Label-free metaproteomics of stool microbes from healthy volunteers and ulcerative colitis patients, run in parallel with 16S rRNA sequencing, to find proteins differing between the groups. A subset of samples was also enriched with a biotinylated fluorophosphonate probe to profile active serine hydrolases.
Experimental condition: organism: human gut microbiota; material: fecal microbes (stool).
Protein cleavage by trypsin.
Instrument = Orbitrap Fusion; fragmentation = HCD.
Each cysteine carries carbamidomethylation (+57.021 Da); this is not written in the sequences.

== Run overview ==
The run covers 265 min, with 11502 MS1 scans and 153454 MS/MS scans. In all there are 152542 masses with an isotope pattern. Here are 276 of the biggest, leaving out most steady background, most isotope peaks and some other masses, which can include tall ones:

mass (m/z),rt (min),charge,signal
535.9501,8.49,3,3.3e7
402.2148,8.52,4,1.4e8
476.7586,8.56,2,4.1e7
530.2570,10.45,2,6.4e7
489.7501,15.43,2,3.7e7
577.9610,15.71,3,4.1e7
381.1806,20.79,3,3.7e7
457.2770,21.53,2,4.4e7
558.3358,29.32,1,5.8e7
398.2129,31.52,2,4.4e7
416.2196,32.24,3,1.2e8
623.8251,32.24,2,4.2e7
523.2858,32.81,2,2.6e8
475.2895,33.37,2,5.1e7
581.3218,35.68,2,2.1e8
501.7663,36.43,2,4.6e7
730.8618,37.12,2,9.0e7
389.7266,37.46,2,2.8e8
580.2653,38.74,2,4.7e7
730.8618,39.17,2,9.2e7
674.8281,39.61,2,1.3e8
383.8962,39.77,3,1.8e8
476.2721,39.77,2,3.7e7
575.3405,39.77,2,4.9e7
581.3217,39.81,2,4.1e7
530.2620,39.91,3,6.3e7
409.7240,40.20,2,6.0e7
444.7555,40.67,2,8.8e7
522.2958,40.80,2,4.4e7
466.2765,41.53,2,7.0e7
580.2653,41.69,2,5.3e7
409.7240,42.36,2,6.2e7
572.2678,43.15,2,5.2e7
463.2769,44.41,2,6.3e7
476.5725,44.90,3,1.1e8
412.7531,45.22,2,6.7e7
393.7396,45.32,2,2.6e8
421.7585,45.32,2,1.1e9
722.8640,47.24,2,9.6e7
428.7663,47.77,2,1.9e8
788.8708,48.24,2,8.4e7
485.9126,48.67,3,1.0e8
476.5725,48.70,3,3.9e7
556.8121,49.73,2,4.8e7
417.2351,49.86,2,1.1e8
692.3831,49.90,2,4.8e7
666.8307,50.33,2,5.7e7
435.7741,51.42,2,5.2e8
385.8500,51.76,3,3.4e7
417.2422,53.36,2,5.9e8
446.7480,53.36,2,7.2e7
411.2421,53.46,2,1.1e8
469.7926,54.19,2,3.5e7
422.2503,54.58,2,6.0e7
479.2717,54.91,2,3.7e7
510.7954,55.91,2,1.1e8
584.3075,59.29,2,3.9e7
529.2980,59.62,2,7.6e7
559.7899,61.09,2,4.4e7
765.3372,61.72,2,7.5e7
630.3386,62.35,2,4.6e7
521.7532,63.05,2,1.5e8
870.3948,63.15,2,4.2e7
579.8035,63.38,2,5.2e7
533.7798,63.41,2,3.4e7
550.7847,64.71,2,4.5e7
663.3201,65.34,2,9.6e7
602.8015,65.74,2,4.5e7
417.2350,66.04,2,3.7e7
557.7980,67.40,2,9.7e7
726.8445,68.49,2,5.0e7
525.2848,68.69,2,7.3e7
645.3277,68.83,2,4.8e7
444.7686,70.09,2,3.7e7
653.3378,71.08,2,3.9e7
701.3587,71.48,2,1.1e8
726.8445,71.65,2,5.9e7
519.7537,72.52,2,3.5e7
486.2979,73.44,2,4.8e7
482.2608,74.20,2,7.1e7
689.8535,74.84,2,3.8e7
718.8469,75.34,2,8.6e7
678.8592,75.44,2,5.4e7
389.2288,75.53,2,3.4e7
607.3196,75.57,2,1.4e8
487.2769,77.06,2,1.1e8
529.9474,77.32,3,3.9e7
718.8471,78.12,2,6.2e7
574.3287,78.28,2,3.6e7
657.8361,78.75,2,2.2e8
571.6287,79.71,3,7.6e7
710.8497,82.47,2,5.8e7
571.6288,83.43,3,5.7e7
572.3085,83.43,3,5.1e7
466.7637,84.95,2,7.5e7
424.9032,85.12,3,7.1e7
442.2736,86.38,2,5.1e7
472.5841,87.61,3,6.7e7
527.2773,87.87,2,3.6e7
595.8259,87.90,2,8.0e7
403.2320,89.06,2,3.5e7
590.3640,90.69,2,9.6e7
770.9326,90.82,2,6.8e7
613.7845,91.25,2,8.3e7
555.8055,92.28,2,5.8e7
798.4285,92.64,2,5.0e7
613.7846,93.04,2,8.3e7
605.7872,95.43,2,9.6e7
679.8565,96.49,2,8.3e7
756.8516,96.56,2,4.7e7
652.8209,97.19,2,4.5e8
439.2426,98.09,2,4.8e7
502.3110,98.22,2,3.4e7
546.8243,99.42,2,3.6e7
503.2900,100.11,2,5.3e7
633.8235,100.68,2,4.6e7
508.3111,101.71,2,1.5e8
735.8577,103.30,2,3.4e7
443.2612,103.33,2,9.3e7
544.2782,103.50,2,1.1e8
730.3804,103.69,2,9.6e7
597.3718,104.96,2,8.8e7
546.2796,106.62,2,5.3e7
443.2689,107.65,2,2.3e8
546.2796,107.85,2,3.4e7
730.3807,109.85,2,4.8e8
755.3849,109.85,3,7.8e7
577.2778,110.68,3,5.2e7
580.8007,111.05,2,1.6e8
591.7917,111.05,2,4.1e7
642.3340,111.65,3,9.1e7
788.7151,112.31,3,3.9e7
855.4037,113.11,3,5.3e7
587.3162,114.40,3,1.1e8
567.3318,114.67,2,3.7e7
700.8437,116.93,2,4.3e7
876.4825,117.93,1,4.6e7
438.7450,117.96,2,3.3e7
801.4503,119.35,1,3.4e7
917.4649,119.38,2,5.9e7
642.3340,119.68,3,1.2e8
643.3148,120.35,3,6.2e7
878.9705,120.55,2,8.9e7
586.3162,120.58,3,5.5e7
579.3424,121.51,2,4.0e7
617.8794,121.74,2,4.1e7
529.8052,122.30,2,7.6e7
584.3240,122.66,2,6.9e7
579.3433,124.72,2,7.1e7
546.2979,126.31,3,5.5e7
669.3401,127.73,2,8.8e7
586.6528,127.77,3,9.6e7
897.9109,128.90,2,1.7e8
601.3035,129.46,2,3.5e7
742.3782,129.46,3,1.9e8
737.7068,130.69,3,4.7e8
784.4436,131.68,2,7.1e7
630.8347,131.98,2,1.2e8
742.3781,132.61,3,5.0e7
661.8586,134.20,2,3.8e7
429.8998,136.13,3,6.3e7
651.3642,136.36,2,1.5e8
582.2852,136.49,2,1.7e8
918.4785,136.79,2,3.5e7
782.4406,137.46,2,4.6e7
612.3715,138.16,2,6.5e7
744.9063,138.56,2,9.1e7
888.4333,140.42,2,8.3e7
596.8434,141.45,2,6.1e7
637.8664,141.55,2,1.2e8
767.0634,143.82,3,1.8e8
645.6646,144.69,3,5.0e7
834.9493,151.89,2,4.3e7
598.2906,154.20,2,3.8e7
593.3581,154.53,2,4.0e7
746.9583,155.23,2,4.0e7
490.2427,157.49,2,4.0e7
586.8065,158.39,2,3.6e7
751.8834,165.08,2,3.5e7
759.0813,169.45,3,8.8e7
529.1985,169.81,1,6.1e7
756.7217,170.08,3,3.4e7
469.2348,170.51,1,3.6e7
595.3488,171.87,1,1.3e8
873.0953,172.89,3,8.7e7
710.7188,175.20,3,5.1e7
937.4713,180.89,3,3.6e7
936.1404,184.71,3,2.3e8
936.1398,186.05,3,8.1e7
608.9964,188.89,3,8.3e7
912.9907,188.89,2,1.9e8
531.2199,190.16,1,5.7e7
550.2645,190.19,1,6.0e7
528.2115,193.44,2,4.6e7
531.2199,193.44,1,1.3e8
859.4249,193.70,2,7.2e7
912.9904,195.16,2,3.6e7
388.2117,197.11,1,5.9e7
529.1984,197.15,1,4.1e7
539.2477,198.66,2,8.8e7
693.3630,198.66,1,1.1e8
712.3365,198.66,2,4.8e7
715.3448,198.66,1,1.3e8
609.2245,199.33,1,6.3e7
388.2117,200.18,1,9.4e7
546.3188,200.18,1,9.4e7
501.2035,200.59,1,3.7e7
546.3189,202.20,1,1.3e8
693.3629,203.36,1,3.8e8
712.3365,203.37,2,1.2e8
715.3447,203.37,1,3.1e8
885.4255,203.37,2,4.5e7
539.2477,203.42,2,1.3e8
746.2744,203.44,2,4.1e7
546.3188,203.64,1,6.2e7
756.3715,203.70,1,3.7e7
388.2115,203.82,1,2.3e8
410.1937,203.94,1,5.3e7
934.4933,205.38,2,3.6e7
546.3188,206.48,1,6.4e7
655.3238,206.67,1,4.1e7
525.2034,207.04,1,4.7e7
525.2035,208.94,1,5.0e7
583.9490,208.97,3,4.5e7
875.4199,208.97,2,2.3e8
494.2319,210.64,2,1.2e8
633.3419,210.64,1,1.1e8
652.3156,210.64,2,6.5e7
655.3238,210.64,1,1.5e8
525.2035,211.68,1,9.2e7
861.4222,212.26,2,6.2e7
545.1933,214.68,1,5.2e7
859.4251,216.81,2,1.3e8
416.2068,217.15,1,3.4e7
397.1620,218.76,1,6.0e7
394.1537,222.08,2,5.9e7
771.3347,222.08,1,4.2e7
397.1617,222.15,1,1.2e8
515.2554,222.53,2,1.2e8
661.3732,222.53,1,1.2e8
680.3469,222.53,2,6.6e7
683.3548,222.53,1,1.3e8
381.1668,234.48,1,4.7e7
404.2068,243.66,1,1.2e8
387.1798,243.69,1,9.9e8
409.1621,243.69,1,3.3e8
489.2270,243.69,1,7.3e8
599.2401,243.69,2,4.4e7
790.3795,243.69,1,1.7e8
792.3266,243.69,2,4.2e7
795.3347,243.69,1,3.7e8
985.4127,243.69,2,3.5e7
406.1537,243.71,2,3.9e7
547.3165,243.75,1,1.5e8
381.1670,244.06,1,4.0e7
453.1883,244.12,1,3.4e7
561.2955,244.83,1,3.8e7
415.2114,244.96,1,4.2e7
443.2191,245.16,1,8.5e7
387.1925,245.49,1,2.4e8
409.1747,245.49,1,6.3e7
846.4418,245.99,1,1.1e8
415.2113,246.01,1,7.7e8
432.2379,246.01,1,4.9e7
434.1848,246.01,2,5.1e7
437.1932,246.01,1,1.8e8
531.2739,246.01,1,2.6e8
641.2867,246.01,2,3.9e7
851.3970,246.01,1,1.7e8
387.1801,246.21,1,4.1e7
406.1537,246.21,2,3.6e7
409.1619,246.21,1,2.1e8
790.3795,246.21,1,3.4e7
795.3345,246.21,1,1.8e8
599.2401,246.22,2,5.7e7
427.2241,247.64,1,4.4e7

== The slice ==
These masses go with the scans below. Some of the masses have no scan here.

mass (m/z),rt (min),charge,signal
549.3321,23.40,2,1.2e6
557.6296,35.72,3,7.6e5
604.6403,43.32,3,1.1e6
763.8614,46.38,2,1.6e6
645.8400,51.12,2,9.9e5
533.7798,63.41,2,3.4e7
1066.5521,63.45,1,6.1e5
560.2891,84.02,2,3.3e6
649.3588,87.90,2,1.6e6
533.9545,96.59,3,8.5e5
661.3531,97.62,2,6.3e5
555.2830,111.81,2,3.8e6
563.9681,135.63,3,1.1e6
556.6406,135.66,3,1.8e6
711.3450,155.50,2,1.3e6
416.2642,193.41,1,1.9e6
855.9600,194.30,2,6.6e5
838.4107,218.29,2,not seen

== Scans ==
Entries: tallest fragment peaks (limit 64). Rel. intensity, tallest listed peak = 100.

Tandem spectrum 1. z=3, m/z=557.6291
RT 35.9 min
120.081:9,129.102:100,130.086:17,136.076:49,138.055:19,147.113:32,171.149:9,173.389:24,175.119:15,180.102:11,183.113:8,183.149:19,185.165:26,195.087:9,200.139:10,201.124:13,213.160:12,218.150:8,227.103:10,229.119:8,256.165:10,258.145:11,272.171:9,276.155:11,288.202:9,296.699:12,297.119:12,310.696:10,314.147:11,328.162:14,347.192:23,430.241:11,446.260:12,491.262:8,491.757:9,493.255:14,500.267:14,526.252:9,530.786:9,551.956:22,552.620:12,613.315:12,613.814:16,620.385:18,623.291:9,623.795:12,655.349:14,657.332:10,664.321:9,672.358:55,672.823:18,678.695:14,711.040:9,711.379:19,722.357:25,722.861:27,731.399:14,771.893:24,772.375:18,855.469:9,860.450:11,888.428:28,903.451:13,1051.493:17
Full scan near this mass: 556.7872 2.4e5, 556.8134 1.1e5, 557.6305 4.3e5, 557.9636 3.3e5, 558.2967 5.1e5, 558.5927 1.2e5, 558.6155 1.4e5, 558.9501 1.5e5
Matches:
* KVVVGHYTDPEVAEK (0.99)
Annotated peaks: y1 at 147.113; y2 at 276.155; y3 at 347.192; y4 at 446.260; y6 at 672.358; y8 at 888.428; y9 at 1051.493; y9++ at 526.252; y11++ at 623.291; y12++ at 672.823; y13++ at 722.357; y14++ at 771.893; b6 at 620.385; b6++ at 310.696; b9++ at 500.267; b11++ at 613.315; y1-H2O at 129.102; y1-NH3 at 130.086; y2-H2O at 258.145; b9-H2O++ at 491.262; b9-NH3++ at 491.757; p-NH3+++ at 551.956; int GH at 195.087; int EV-CO at 201.124; int PE at 227.103; int EV at 229.119; int VVG at 256.165; imm(Y) at 136.076; b11++ 13C at 613.814; y11++ 13C at 623.795; y13++ 13C at 722.861

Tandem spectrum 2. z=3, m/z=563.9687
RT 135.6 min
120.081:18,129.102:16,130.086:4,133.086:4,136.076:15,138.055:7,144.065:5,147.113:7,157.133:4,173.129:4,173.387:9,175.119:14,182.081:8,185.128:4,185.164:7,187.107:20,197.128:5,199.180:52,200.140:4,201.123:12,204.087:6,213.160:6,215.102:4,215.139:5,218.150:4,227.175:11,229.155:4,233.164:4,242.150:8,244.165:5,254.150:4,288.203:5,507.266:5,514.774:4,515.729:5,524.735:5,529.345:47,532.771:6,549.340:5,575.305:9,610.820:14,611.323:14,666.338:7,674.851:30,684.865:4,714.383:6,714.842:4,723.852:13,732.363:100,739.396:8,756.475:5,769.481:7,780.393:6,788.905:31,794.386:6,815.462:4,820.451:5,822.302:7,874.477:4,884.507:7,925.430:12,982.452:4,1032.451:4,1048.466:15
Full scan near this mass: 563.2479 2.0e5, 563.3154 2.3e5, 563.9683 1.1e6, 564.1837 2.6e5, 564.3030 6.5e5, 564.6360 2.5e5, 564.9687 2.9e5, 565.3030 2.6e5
Matches:
* LLDQAQAGDNIGALLR + a sodium ion in place of a proton (+21.982 Da) (site open) (0.90)
Annotated peaks: y1 at 175.119; y2 at 288.203; y5 at 529.345; y7 at 756.475; y11++ at 575.305; y12++ at 610.820; y13++ at 674.851; y14++ at 732.363; y15++ at 788.905; b2 at 227.175; b10 at 1048.466; y13-NH3++ at 666.338; y14-NH3++ at 723.852; b8-NH3 at 780.393; a2 at 199.180; int AL-CO at 157.133; int AL at 185.128; int IGA at 242.150; y12++ 13C at 611.323

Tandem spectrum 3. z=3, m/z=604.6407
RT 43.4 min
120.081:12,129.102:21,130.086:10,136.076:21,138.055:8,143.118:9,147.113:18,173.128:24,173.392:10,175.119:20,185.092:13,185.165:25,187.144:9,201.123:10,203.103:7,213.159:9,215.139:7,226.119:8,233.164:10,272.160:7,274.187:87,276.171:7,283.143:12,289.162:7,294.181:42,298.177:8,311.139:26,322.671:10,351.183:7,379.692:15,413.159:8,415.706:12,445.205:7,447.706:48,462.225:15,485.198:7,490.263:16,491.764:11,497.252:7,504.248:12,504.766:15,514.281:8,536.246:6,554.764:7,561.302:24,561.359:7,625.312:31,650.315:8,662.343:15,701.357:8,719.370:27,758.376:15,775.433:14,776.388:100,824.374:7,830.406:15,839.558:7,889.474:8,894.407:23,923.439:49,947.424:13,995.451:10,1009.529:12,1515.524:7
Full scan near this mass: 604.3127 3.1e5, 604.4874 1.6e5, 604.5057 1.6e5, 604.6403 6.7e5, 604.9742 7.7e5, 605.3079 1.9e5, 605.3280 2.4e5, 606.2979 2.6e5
Matches:
* VLM(ox)HQPSGGIGGTATDVR (0.99)
Annotated peaks: y1 at 175.119; y2 at 274.187; y4 at 490.263; y5 at 561.302; y6 at 662.343; y7 at 719.370; y8 at 776.388; y9 at 889.474; b2 at 213.159; b4 at 497.252; b5 at 625.312; b9 at 923.439; b9++ at 462.225; y6-H2O++ at 322.671; y7-H2O at 701.357; y7-H2O++ at 351.183; y8-H2O at 758.376; y8-H2O++ at 379.692; a2 at 185.165; int PS at 185.092; int QP at 226.119; int M(ox)HQ at 413.159

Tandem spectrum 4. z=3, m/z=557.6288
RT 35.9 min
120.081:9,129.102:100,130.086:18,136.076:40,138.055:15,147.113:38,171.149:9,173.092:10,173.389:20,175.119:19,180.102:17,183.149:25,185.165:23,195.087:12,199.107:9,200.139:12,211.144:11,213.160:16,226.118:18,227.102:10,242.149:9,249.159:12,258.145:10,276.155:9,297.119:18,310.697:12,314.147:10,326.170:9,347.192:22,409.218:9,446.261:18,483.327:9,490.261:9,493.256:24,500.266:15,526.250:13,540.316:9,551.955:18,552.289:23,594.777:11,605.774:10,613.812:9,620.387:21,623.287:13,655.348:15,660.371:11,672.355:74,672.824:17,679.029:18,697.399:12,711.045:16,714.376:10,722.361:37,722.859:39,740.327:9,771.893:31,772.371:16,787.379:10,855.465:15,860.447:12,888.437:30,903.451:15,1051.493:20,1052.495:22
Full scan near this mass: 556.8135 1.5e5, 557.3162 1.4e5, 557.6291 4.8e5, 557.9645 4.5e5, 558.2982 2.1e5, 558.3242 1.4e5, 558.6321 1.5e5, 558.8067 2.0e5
The same precursor as scan 1 and at about the same time. Shared peaks include that scan's y6, y8, y9, y9++, y11++, y12++, y13++ and y14++.
Matches:
* KVVVGHYTDPEVAEK (0.99)
Annotated peaks: y1 at 147.113; y2 at 276.155; y3 at 347.192; y4 at 446.261; y6 at 672.355; y7 at 787.379; y8 at 888.437; y9 at 1051.493; y9++ at 526.250; y10++ at 594.777; y11++ at 623.287; y12++ at 672.824; y13++ at 722.361; y14++ at 771.893; b5 at 483.327; b6 at 620.387; b6++ at 310.697; b9++ at 500.266; y1-H2O at 129.102; y1-NH3 at 130.086; y2-H2O at 258.145; b2-NH3 at 211.144; p-NH3+++ at 551.955; int GH at 195.087; int PE-CO at 199.107; int PE at 227.102; int PEV at 326.170; imm(Y) at 136.076; p-NH3+++ 13C at 552.289; y13++ 13C at 722.859; y9 13C at 1052.495

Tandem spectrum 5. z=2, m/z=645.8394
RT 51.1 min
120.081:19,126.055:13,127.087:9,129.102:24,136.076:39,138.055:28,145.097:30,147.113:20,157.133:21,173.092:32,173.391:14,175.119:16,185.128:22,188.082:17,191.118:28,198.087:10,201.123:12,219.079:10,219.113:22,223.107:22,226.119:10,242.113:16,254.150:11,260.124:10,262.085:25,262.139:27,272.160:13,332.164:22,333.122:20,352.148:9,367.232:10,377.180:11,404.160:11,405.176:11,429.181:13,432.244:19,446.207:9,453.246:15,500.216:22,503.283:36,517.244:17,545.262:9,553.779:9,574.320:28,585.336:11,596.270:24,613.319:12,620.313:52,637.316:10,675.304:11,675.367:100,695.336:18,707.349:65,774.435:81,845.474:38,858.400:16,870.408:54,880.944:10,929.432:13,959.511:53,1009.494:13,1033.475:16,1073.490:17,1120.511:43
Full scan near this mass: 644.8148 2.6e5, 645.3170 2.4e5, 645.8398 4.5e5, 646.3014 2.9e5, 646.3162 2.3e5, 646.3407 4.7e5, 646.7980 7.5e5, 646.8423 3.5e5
Matches:
* LAM(ox)NAVTAAGIDK (0.98)
Annotated peaks: y1 at 147.113; y2 at 262.139; y4 at 432.244; y5 at 503.283; y6 at 574.320; y7 at 675.367; y8 at 774.435; y9 at 845.474; y10 at 959.511; y11++ at 553.779; b2 at 185.128; b3 at 332.164; b4 at 446.207; b5 at 517.244; y1-H2O at 129.102; y11-NH3++ at 545.262; b4-NH3 at 429.181; b5-CH4SO at 453.246; b5-NH3 at 500.216; a2 at 157.133; int AVT-H2O at 254.150; int AVT at 272.160; int AM(ox)N at 333.122; int AM(ox)NA at 404.160
Likely interfering peptide: TASYYSPYGQR/2 at m/z 646.80, with b2 at 173.092; y1 at 175.119; b3 at 260.124; y5 at 620.313; y6 at 707.349; y7 at 870.408; y8 at 1033.475; y9 at 1120.511

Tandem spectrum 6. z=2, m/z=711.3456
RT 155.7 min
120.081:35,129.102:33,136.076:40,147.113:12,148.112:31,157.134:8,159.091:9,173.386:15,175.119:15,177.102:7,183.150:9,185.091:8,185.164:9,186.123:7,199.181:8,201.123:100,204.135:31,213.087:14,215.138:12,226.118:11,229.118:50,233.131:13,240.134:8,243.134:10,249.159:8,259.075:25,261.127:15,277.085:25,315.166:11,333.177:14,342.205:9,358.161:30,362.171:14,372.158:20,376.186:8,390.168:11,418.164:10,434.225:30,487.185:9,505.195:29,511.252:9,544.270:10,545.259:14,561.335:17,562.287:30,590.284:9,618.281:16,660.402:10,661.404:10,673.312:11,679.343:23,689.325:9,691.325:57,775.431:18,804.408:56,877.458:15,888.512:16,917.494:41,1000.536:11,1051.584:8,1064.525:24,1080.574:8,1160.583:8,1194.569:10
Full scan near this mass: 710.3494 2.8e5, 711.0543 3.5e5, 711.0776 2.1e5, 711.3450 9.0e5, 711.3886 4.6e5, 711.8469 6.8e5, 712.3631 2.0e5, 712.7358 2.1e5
Matches:
* DLEM(ox)LLEQTEGK (0.99)
Annotated peaks: y1 at 147.113; y2 at 204.135; y3 at 333.177; y4 at 434.225; y5 at 562.287; y6 at 691.325; y7 at 804.408; y8 at 917.494; y9 at 1064.525; b2 at 229.118; b3 at 358.161; b4 at 505.195; b5 at 618.281; y1-H2O at 129.102; y2-H2O at 186.123; y3-H2O at 315.166; y5-H2O at 544.270; y5-NH3 at 545.259; y6-H2O at 673.312; y9-CH4SO at 1000.536; b4-H2O at 487.185; a2 at 201.123; a5 at 590.284; p-CH4SO++ at 679.343; int LE-CO at 215.138; int M(ox)L-CO at 233.131; int LE at 243.134; int EM(ox)-H2O at 259.075; int M(ox)L at 261.127; int EM(ox) at 277.085; int LEM(ox)-H2O at 372.158; int LEM(ox) at 390.168

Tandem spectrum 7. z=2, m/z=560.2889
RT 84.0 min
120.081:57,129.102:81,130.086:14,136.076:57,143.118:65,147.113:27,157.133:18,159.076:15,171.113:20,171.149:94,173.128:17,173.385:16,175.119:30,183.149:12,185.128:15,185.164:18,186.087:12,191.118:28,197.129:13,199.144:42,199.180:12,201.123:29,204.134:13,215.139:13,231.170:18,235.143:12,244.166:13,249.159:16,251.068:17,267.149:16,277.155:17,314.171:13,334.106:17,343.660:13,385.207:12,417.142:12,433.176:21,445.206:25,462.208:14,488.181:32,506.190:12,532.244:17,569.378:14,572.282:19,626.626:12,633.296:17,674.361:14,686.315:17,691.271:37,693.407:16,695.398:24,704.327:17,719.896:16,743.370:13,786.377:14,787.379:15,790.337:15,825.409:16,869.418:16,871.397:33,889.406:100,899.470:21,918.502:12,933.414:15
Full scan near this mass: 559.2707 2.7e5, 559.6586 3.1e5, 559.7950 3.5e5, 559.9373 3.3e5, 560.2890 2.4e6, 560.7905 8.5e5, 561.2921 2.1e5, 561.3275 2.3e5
Matches:
* VVDAM(ox)TAQGIV (0.99)
Annotated peaks: y2 at 231.170; b2 at 199.144; b3 at 314.171; b4 at 385.207; b5 at 532.244; b6 at 633.296; b7 at 704.327; b9 at 889.406; b7-H2O at 686.315; b9-CH4SO at 825.409; b9-H2O at 871.397; a2 at 171.149; int DAM(ox) at 334.106; int VDAM(ox) at 433.176

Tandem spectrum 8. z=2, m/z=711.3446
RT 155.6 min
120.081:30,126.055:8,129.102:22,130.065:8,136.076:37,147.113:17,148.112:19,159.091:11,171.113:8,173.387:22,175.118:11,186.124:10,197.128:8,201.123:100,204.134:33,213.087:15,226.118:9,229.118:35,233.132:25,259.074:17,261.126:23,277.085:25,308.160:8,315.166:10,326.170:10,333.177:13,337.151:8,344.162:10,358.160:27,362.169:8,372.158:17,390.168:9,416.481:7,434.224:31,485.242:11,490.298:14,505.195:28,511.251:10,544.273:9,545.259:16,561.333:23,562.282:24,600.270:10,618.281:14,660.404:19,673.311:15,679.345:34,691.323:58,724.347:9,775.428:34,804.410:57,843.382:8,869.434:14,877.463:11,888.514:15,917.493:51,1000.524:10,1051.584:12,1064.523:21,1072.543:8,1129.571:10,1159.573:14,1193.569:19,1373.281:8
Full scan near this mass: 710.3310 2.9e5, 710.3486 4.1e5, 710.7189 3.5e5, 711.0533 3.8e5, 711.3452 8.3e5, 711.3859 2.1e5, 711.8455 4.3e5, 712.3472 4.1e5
The same precursor as scan 6 and at about the same time. Shared peaks include that scan's y2, y3, y4, y5, y6, y7, y8 and y9.
Matches:
* DLEM(ox)LLEQTEGK (0.99)
Annotated peaks: y1 at 147.113; y2 at 204.134; y3 at 333.177; y4 at 434.224; y5 at 562.282; y6 at 691.323; y7 at 804.410; y8 at 917.493; y9 at 1064.523; y10 at 1193.569; b2 at 229.118; b3 at 358.160; b4 at 505.195; b5 at 618.281; y1-H2O at 129.102; y2-H2O at 186.124; y3-H2O at 315.166; y5-H2O at 544.273; y5-NH3 at 545.259; y6-H2O at 673.311; y9-CH4SO at 1000.524; y10-CH4SO at 1129.571; b5-H2O at 600.270; a2 at 201.123; p-CH4SO++ at 679.345; int M(ox)L-CO at 233.132; int EM(ox)-H2O at 259.074; int M(ox)L at 261.126; int EM(ox) at 277.085; int LEM(ox)-H2O at 372.158; int LEM(ox) at 390.168

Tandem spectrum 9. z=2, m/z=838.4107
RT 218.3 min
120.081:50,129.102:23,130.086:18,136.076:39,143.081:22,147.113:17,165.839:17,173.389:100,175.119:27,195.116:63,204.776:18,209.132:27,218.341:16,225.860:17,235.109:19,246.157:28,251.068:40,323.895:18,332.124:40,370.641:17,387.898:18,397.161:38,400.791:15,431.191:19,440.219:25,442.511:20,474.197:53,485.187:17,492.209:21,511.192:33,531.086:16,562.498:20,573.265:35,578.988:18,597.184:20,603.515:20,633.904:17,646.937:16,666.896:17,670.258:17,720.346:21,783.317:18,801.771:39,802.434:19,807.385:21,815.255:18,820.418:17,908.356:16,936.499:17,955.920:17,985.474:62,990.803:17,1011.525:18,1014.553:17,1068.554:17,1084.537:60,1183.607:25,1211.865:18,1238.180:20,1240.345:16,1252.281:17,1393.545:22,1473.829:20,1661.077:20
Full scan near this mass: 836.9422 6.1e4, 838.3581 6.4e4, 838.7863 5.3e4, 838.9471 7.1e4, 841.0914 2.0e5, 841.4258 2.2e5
Matches: not identified

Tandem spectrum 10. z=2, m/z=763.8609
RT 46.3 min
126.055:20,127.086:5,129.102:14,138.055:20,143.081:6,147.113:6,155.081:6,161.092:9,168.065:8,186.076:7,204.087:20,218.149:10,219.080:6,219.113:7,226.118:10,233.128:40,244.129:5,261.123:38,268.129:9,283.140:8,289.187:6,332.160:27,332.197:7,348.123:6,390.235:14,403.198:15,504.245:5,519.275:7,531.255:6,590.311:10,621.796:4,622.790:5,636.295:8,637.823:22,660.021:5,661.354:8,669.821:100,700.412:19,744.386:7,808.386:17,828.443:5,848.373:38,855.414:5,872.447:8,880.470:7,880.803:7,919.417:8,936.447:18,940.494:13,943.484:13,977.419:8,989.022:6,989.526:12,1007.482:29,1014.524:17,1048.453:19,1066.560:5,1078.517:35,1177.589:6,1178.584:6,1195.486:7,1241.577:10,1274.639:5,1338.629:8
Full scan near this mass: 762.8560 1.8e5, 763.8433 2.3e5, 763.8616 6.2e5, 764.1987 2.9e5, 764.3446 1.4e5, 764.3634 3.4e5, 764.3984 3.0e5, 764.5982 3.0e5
Matches:
* STPYAAQM(ox)AAETAAK (0.99)
Annotated peaks: y1 at 147.113; y2 at 218.149; y3 at 289.187; y4 at 390.235; y5 at 519.275; y6 at 590.311; y7 at 661.354; y8 at 808.386; y9 at 936.447; y10 at 1007.482; y10++ at 504.245; y11 at 1078.517; y12 at 1241.577; y13 at 1338.629; y13++ at 669.821; y1-H2O at 129.102; y8-CH4SO at 744.386; y9-CH4SO at 872.447; y9-NH3 at 919.417; y10-CH4SO at 943.484; y11-CH4SO at 1014.524; y11-NH3++ at 531.255; y12-CH4SO at 1177.589; y13-CH4SO at 1274.639; y13-CH4SO++ at 637.823; b3-H2O at 268.129; a2 at 161.092; int AA at 143.081; int M(ox)A at 219.080; int TAA-H2O at 226.118; int PY-CO at 233.128; int TAA at 244.129; int PY at 261.123; int PYA at 332.160; int PYAA at 403.198; y12-CH4SO 13C at 1178.584

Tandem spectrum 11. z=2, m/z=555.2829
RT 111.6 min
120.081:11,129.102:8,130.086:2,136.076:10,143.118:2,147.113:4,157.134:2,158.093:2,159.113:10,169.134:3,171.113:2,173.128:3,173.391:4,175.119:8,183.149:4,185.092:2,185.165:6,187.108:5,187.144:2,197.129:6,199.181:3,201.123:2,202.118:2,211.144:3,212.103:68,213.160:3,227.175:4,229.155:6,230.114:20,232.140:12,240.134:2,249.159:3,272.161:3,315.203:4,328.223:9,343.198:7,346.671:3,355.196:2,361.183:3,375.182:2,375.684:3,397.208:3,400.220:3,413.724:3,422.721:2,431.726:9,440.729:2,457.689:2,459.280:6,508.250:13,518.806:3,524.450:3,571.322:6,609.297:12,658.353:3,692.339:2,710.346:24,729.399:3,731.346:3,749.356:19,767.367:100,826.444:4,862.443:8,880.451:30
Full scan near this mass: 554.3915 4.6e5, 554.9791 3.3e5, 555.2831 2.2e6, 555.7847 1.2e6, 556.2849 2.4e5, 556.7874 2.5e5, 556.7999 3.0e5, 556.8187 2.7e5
Matches:
* (carb)-SVIGTTFEGR (0.85)
Annotated peaks: y1 at 175.119; y2 at 232.140; y3 at 361.183; y4 at 508.250; y5 at 609.297; y6 at 710.346; y7 at 767.367; y8 at 880.451; y8++ at 440.729; b2 at 230.114; b3 at 343.198; b4 at 400.220; y1-NH3 at 158.093; y6-H2O at 692.339; y6-H2O++ at 346.671; y7-H2O at 749.356; y7-H2O++ at 375.182; y8-H2O at 862.443; y8-H2O++ at 431.726; b2-H2O at 212.103; a2 at 202.118; a3 at 315.203; int IG-CO at 143.118; int IG at 171.113; int VI-CO at 185.165; int VI at 213.160; int IGT at 272.161; imm(F) at 120.081

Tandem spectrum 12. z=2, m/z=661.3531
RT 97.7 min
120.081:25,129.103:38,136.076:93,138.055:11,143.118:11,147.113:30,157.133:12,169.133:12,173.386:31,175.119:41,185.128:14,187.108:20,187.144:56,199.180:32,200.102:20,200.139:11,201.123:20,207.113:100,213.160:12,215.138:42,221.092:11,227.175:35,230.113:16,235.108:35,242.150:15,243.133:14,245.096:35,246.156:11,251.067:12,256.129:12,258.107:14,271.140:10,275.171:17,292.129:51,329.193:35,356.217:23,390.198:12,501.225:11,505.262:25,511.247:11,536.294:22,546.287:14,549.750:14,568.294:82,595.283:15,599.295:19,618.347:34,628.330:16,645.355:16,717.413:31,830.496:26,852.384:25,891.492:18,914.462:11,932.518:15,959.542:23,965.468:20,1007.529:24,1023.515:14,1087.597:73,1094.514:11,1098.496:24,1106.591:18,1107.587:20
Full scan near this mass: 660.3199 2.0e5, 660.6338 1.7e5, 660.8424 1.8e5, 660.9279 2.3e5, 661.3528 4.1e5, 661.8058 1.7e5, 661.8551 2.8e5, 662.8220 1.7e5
Matches:
* AYGAEIVLTEGAK (0.50)
* AYGAELVLTEGAK (0.50)
These differ only by I and L, which have the same mass.
Annotated peaks (first sequence): y1 at 147.113; y3 at 275.171; y5 at 505.262; y6 at 618.347; y7 at 717.413; y8 at 830.496; y9 at 959.542; y11 at 1087.597; b2 at 235.108; b3 at 292.129; y1-H2O at 129.103; y2-H2O at 200.139; y2-NH3 at 201.123; a2 at 207.113; int GAE at 258.107; imm(Y) at 136.076

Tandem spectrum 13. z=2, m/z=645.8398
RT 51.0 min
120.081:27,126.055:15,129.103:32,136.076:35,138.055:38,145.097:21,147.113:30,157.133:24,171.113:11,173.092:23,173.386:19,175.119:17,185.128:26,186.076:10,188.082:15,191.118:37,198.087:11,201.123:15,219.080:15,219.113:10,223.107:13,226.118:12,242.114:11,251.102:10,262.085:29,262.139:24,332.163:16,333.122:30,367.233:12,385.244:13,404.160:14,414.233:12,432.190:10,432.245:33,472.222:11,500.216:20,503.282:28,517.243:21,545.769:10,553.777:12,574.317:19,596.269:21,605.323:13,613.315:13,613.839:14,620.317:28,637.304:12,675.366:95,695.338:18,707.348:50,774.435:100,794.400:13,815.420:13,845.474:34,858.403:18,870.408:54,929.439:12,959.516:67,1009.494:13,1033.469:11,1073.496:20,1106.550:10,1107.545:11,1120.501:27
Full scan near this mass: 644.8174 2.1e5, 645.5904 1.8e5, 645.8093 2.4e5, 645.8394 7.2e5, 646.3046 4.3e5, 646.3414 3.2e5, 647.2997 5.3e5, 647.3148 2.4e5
The same precursor as scan 5 and at about the same time. Recurring here: scan 5's y4, y5, y6, y7, y8, y9, y10 and y11++.
Matches:
* LAM(ox)NAVTAAGIDK (0.98)
Annotated peaks: y1 at 147.113; y2 at 262.139; y4 at 432.245; y5 at 503.282; y6 at 574.317; y7 at 675.366; y8 at 774.435; y9 at 845.474; y10 at 959.516; y11 at 1106.550; y11++ at 553.777; b2 at 185.128; b3 at 332.163; b5 at 517.243; y1-H2O at 129.103; y4-H2O at 414.233; b5-NH3 at 500.216; a2 at 157.133; p-CH4SO++ at 613.839; int AM(ox)N at 333.122; int AM(ox)NA at 404.160; int M(ox)NAV at 432.190; y11 13C at 1107.545
Likely interfering peptide: TASYYSPYGQR/2 at m/z 646.80, with b2 at 173.092; y1 at 175.119; y5 at 620.317; y6 at 707.348; y7 at 870.408; y8 at 1033.469; y9 at 1120.501

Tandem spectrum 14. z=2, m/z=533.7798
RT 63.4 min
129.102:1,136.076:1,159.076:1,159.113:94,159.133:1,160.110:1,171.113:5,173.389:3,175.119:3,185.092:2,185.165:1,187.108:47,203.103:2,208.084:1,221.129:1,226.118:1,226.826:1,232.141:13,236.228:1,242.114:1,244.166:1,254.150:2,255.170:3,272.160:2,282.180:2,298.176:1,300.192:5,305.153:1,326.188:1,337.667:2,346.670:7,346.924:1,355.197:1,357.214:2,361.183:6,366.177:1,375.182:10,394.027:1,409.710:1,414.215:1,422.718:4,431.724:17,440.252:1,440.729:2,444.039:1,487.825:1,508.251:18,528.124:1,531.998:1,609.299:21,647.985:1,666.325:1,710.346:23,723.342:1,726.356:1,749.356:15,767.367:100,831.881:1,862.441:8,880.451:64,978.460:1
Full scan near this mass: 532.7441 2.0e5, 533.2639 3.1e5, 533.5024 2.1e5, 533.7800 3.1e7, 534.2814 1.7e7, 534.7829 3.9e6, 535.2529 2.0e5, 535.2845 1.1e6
Against scan 11, the neutral mass is about 43.01 Da lighter. The peaks in common include scan 11's y2, y3, y4, y5, y6, y7, y8 and y8++. Moved by the same mass: that scan's b2 to 187.108, b3 to 300.192, b4 to 357.214.
Matches:
* SVIGTTFEGR (0.99)
Annotated peaks: y1 at 175.119; y2 at 232.141; y3 at 361.183; y4 at 508.251; y5 at 609.299; y5++ at 305.153; y6 at 710.346; y7 at 767.367; y8 at 880.451; y8++ at 440.729; b2 at 187.108; b3 at 300.192; b4 at 357.214; y6-H2O++ at 346.670; y7-H2O at 749.356; y7-H2O++ at 375.182; y8-H2O at 862.441; y8-H2O++ at 431.724; b3-H2O at 282.180; b5-H2O at 440.252; a2 at 159.113; int GT at 159.076; int IG at 171.113; int TT-H2O at 185.092; int TT at 203.103; int IGT-H2O at 254.150; int IGT at 272.160

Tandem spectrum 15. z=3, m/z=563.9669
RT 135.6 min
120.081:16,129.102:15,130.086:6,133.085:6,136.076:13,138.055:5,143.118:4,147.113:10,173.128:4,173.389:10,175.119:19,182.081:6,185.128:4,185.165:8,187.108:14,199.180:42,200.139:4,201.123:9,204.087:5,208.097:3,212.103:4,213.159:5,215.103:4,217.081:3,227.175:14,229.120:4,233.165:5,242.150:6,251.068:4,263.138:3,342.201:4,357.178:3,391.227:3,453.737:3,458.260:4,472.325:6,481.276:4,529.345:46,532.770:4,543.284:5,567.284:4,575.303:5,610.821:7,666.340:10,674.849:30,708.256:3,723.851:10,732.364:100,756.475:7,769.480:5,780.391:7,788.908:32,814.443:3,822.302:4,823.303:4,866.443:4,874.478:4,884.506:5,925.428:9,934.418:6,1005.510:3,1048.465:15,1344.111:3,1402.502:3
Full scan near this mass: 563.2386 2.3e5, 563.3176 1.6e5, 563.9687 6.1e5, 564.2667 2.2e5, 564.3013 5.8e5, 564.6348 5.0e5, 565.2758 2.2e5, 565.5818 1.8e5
Same precursor as scan 2 and at about the same time. Recurring here: scan 2's y1, y5, y7, y11++, y12++, y13++, y14++ and y15++.
Matches:
* LLDQAQAGDNIGALLR with a sodium ion in place of a proton (+21.982 Da); the site is not settled (0.90)
Annotated peaks: y1 at 175.119; y4 at 472.325; y5 at 529.345; y7 at 756.475; y11++ at 575.303; y12++ at 610.821; y13++ at 674.849; y14++ at 732.364; y15++ at 788.908; b2 at 227.175; b3 at 342.201; b9 at 934.418; b10 at 1048.465; y13-NH3++ at 666.340; y14-NH3++ at 723.851; b8-NH3 at 780.391; a2 at 199.180; int AL at 185.128; int LD-CO at 201.123; int LD at 229.120; int IGA at 242.150; int LDQ at 357.178

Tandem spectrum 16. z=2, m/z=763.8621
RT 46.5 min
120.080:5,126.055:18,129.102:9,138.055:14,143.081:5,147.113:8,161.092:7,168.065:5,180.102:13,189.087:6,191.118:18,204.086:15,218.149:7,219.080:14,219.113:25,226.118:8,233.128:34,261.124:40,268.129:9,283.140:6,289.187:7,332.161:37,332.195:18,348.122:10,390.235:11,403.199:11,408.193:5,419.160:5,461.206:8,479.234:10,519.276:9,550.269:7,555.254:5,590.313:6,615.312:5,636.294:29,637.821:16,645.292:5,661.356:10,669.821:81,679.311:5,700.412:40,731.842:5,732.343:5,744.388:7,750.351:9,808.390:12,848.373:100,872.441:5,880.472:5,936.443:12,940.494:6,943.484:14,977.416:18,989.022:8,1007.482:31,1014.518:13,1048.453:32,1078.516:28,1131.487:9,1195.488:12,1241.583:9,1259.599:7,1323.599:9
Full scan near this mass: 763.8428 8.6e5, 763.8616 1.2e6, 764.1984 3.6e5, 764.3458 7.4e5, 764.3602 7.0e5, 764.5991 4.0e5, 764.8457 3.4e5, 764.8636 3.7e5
Same precursor as scan 10 and at about the same time. The peaks in common include that scan's y6, y7, y8, y9, y10, y11, y12 and y13++.
Matches:
* STPYAAQM(ox)AAETAAK (0.99)
Annotated peaks: y1 at 147.113; y2 at 218.149; y3 at 289.187; y4 at 390.235; y5 at 519.276; y6 at 590.313; y7 at 661.356; y8 at 808.390; y9 at 936.443; y10 at 1007.482; y11 at 1078.516; y12 at 1241.583; y13++ at 669.821; b2 at 189.087; y1-H2O at 129.102; y8-CH4SO at 744.388; y9-CH4SO at 872.441; y10-CH4SO at 943.484; y11-CH4SO at 1014.518; y13-CH4SO++ at 637.821; b3-H2O at 268.129; a2 at 161.092; int PYA at 332.161; int PYAA at 403.199; int M(ox)AAE at 419.160

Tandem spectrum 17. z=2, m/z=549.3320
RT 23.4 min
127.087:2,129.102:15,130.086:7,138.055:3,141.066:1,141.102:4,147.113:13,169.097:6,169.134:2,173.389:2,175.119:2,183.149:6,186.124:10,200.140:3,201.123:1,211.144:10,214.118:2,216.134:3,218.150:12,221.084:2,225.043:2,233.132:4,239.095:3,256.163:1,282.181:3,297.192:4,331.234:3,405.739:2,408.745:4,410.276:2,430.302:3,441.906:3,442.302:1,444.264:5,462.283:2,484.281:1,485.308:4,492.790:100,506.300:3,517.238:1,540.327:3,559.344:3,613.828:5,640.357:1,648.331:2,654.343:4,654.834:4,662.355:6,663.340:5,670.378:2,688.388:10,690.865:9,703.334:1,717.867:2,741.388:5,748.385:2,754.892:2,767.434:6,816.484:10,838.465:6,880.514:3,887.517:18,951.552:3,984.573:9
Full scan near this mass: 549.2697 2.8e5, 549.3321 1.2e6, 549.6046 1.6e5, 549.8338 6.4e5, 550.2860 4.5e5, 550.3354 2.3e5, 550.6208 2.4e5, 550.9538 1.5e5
Matches:
* LPAKEEVLAK (0.99)
Annotated peaks: y1 at 147.113; y2 at 218.150; y3 at 331.234; y4 at 430.302; y5 at 559.344; y6 at 688.388; y7 at 816.484; y7++ at 408.745; y8 at 887.517; y8++ at 444.264; y9 at 984.573; y9++ at 492.790; b2 at 211.144; b3 at 282.181; b4 at 410.276; b7 at 767.434; b8 at 880.514; b9 at 951.552; y1-H2O at 129.102; y1-NH3 at 130.086; y2-H2O at 200.140; y2-NH3 at 201.123; y6-H2O at 670.378; y9-NH3++ at 484.281; a2 at 183.149; p-H2O++ at 540.327; int PA-CO at 141.102; int PA at 169.097; int PAK at 297.192; int PAKEEV at 654.343

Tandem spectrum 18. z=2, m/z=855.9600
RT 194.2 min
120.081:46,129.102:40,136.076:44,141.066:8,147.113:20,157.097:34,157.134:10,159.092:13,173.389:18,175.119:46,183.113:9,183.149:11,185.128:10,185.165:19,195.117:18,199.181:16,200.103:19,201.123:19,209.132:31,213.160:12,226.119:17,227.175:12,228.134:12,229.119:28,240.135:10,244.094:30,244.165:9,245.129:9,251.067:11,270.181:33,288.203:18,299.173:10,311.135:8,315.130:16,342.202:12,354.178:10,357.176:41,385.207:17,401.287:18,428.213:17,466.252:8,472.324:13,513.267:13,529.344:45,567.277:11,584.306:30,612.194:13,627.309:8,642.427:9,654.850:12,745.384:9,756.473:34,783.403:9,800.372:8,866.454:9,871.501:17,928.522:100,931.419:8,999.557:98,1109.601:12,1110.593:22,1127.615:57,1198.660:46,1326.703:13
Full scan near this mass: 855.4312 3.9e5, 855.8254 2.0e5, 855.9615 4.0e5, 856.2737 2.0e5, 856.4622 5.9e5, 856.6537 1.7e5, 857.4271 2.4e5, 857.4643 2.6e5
Compared with scan 2, the neutral mass is about 21.02 Da heavier. Shared peaks include that scan's y1, y2, y5 and y7.
Matches:
* (carb)-LLDQAQAGDNIGALLR (0.85)
Annotated peaks: y1 at 175.119; y2 at 288.203; y3 at 401.287; y4 at 472.324; y5 at 529.344; y6 at 642.427; y7 at 756.473; y8 at 871.501; y9 at 928.522; y10 at 999.557; y11 at 1127.615; y12 at 1198.660; y13 at 1326.703; b1 at 157.097; b2 at 270.181; b3 at 385.207; b4 at 513.267; b5 at 584.306; b7 at 783.403; y11-H2O at 1109.601; y11-NH3 at 1110.593; y13-H2O++ at 654.850; b5-NH3 at 567.277; a1 at 129.102; int AL-CO at 157.134; int AL at 185.128; int LL-CO at 199.181; int QA at 200.103; int LD-CO at 201.123; int LL at 227.175; int NI at 228.134; int LD at 229.119; int DQ at 244.094; int DQA at 315.130; int LDQ at 357.176; int LDQA at 428.213

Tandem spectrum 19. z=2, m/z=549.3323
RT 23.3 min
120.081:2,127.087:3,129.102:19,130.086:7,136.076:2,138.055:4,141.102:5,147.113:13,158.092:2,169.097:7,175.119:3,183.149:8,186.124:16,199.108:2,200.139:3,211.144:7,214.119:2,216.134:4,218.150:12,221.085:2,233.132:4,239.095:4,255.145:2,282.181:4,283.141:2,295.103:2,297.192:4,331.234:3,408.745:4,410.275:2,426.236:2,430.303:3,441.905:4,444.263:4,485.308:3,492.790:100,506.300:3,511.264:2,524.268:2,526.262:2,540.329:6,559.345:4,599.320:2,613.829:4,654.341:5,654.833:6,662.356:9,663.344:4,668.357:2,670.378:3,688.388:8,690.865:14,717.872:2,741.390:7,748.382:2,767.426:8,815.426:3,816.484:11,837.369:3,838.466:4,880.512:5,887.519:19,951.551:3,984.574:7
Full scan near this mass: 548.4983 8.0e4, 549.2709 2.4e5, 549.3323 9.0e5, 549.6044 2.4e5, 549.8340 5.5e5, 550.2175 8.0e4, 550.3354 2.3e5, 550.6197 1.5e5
The same precursor as scan 17 and at about the same time. Recurring here: scan 17's y5, y6, y7, y7++, y8, y8++, y9 and y9++.
Matches:
* LPAKEEVLAK (0.99)
Annotated peaks: y1 at 147.113; y2 at 218.150; y3 at 331.234; y4 at 430.303; y5 at 559.345; y6 at 688.388; y7 at 816.484; y7++ at 408.745; y8 at 887.519; y8++ at 444.263; y9 at 984.574; y9++ at 492.790; b2 at 211.144; b3 at 282.181; b4 at 410.275; b6 at 668.357; b7 at 767.426; b8 at 880.512; b9 at 951.551; y1-H2O at 129.102; y1-NH3 at 130.086; y2-H2O at 200.139; y6-H2O at 670.378; a2 at 183.149; p-H2O++ at 540.329; int PA-CO at 141.102; int PA at 169.097; int PAK at 297.192; int PAKE at 426.236; int PAKEEV at 654.341

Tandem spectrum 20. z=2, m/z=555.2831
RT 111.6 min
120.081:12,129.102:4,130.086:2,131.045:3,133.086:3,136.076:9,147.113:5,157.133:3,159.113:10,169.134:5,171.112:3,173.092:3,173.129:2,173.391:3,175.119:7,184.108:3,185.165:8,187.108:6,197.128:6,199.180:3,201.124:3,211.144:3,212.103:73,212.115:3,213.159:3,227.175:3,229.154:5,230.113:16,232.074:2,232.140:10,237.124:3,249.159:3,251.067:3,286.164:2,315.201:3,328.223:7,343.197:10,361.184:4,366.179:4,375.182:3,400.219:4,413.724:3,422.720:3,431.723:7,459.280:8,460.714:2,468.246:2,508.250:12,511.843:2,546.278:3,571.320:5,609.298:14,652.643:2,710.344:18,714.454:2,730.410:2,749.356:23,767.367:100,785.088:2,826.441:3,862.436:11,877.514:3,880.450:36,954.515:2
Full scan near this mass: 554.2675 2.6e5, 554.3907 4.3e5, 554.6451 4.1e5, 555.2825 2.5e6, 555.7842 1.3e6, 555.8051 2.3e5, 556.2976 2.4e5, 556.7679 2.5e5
The same precursor as scan 11 and at about the same time. Shared peaks include scan 11's y1, y2, y3, y4, y5, y6, y7 and y8.
Matches:
* (carb)-SVIGTTFEGR (0.85)
Annotated peaks: y1 at 175.119; y2 at 232.140; y3 at 361.184; y4 at 508.250; y5 at 609.298; y6 at 710.344; y7 at 767.367; y8 at 880.450; b1 at 131.045; b2 at 230.113; b3 at 343.197; b4 at 400.219; y7-H2O at 749.356; y7-H2O++ at 375.182; y8-H2O at 862.436; y8-H2O++ at 431.723; b2-H2O at 212.103; a3 at 315.201; p-H2O++ at 546.278; int IG at 171.112; int VI-CO at 185.165; int VI at 213.159; imm(F) at 120.081

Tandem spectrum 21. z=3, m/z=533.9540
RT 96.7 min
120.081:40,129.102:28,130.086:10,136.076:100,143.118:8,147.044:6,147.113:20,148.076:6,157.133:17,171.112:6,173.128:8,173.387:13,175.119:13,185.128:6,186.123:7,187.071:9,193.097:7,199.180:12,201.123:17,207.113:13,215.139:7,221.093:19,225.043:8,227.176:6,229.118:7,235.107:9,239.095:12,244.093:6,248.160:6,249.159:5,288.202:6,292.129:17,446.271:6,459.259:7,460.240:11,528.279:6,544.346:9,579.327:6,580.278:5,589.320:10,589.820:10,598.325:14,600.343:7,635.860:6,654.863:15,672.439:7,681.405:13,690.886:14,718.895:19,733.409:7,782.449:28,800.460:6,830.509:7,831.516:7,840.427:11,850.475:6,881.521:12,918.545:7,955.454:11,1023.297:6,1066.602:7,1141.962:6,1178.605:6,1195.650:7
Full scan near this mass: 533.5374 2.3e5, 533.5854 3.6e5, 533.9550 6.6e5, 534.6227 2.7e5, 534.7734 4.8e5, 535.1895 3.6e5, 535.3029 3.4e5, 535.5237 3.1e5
Matches:
* YGAIENAVTHNGLLK (0.99)
Annotated peaks: y1 at 147.113; y5 at 544.346; y6 at 681.405; y7 at 782.449; y8 at 881.521; y10 at 1066.602; y11 at 1195.650; y11++ at 598.325; y12++ at 654.863; y14++ at 718.895; b2 at 221.093; b3 at 292.129; y1-H2O at 129.102; y1-NH3 at 130.086; y11-NH3 at 1178.605; y11-H2O++ at 589.320; a2 at 193.097; p-NH3+++ at 528.279; int AV-CO at 143.118; int AI-CO at 157.133; int AV at 171.112; int VT-CO at 173.128; int AI at 185.128; int LL-CO at 199.180; int VT at 201.123; int LL at 227.176; int EN at 244.093; imm(Y) at 136.076; y11-H2O++ 13C at 589.820

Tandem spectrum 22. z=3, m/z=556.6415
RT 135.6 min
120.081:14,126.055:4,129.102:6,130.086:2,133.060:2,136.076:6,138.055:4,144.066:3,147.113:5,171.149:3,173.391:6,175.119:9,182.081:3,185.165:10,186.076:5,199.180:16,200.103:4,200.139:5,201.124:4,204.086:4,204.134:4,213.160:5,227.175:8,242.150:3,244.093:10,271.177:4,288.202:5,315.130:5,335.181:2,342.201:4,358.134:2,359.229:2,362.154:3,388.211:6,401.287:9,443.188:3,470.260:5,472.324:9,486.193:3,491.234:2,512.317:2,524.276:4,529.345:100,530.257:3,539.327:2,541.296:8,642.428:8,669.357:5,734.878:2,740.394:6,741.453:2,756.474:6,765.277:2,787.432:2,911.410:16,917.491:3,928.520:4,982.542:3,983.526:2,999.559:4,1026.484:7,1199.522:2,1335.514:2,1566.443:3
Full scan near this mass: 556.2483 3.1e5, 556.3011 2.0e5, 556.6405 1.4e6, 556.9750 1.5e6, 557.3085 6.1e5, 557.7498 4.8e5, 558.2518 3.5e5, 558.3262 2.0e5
Against scan 15, this peptide measures about 21.98 Da lighter. The peaks in common include that scan's b2, b3, y1, y4, y5 and y7. Moved by the same mass: scan 15's b10 to 1026.484.
Matches:
* LLDQAQAGDNIGALLR (0.99)
Annotated peaks: y1 at 175.119; y2 at 288.202; y3 at 401.287; y4 at 472.324; y5 at 529.345; y6 at 642.428; y7 at 756.474; y9 at 928.520; y10 at 999.559; b2 at 227.175; b3 at 342.201; b4 at 470.260; b5 at 541.296; b6 at 669.357; b7 at 740.394; b10 at 1026.484; y2-NH3 at 271.177; y5-NH3 at 512.317; b5-NH3 at 524.276; a2 at 199.180; int QA at 200.103; int IGA at 242.150; int DQ at 244.093; int DQA at 315.130; int AGDN at 358.134; int DQAQ at 443.188

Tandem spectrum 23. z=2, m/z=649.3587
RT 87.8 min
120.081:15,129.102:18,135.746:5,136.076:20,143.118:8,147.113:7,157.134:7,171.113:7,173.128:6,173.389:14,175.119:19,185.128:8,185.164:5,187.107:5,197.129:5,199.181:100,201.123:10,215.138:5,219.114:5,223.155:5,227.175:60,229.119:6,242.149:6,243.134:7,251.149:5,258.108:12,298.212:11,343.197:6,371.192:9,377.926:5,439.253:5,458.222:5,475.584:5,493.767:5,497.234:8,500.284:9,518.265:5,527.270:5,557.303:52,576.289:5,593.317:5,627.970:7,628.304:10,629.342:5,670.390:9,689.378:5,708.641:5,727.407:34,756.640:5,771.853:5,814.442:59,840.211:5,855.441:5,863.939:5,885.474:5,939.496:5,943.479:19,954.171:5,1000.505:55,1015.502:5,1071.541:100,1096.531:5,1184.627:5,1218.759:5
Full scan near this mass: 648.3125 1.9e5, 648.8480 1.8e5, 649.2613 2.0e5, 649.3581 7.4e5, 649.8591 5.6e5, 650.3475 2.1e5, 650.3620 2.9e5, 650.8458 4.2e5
Matches:
* LLAGESGIGPIDR (0.99)
Annotated peaks: y1 at 175.119; y4 at 500.284; y5 at 557.303; y6 at 670.390; y7 at 727.407; y8 at 814.442; y9 at 943.479; y10 at 1000.505; y11 at 1071.541; y12 at 1184.627; b2 at 227.175; b3 at 298.212; y11-H2O++ at 527.270; a2 at 199.181; int GI-CO at 143.118; int LA-CO at 157.134; int GI at 171.113; int LA at 185.128; int ID-CO at 201.123; int ID at 229.119; int LAG at 242.149; int AGE at 258.108; int LAGE at 371.192

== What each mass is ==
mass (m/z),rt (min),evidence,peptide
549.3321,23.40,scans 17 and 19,LPAKEEVLAK
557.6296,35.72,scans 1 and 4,KVVVGHYTDPEVAEK
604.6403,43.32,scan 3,VLM(ox)HQPSGGIGGTATDVR
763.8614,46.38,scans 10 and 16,STPYAAQM(ox)AAETAAK
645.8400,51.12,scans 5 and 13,LAM(ox)NAVTAAGIDK
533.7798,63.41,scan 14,SVIGTTFEGR
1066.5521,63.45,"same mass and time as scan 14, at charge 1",SVIGTTFEGR
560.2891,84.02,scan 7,VVDAM(ox)TAQGIV
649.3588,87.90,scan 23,LLAGESGIGPIDR
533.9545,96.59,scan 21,YGAIENAVTHNGLLK
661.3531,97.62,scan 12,AYGAEIVLTEGAK (I or L uncertain)
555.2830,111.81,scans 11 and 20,(carb)-SVIGTTFEGR
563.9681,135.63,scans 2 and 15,LLDQAQAGDNIGALLR with a sodium ion in place of a proton (+21.982 Da) (unlocalised)
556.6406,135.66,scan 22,LLDQAQAGDNIGALLR
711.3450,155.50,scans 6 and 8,DLEM(ox)LLEQTEGK
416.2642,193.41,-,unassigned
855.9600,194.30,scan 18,(carb)-LLDQAQAGDNIGALLR
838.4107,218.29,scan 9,unassigned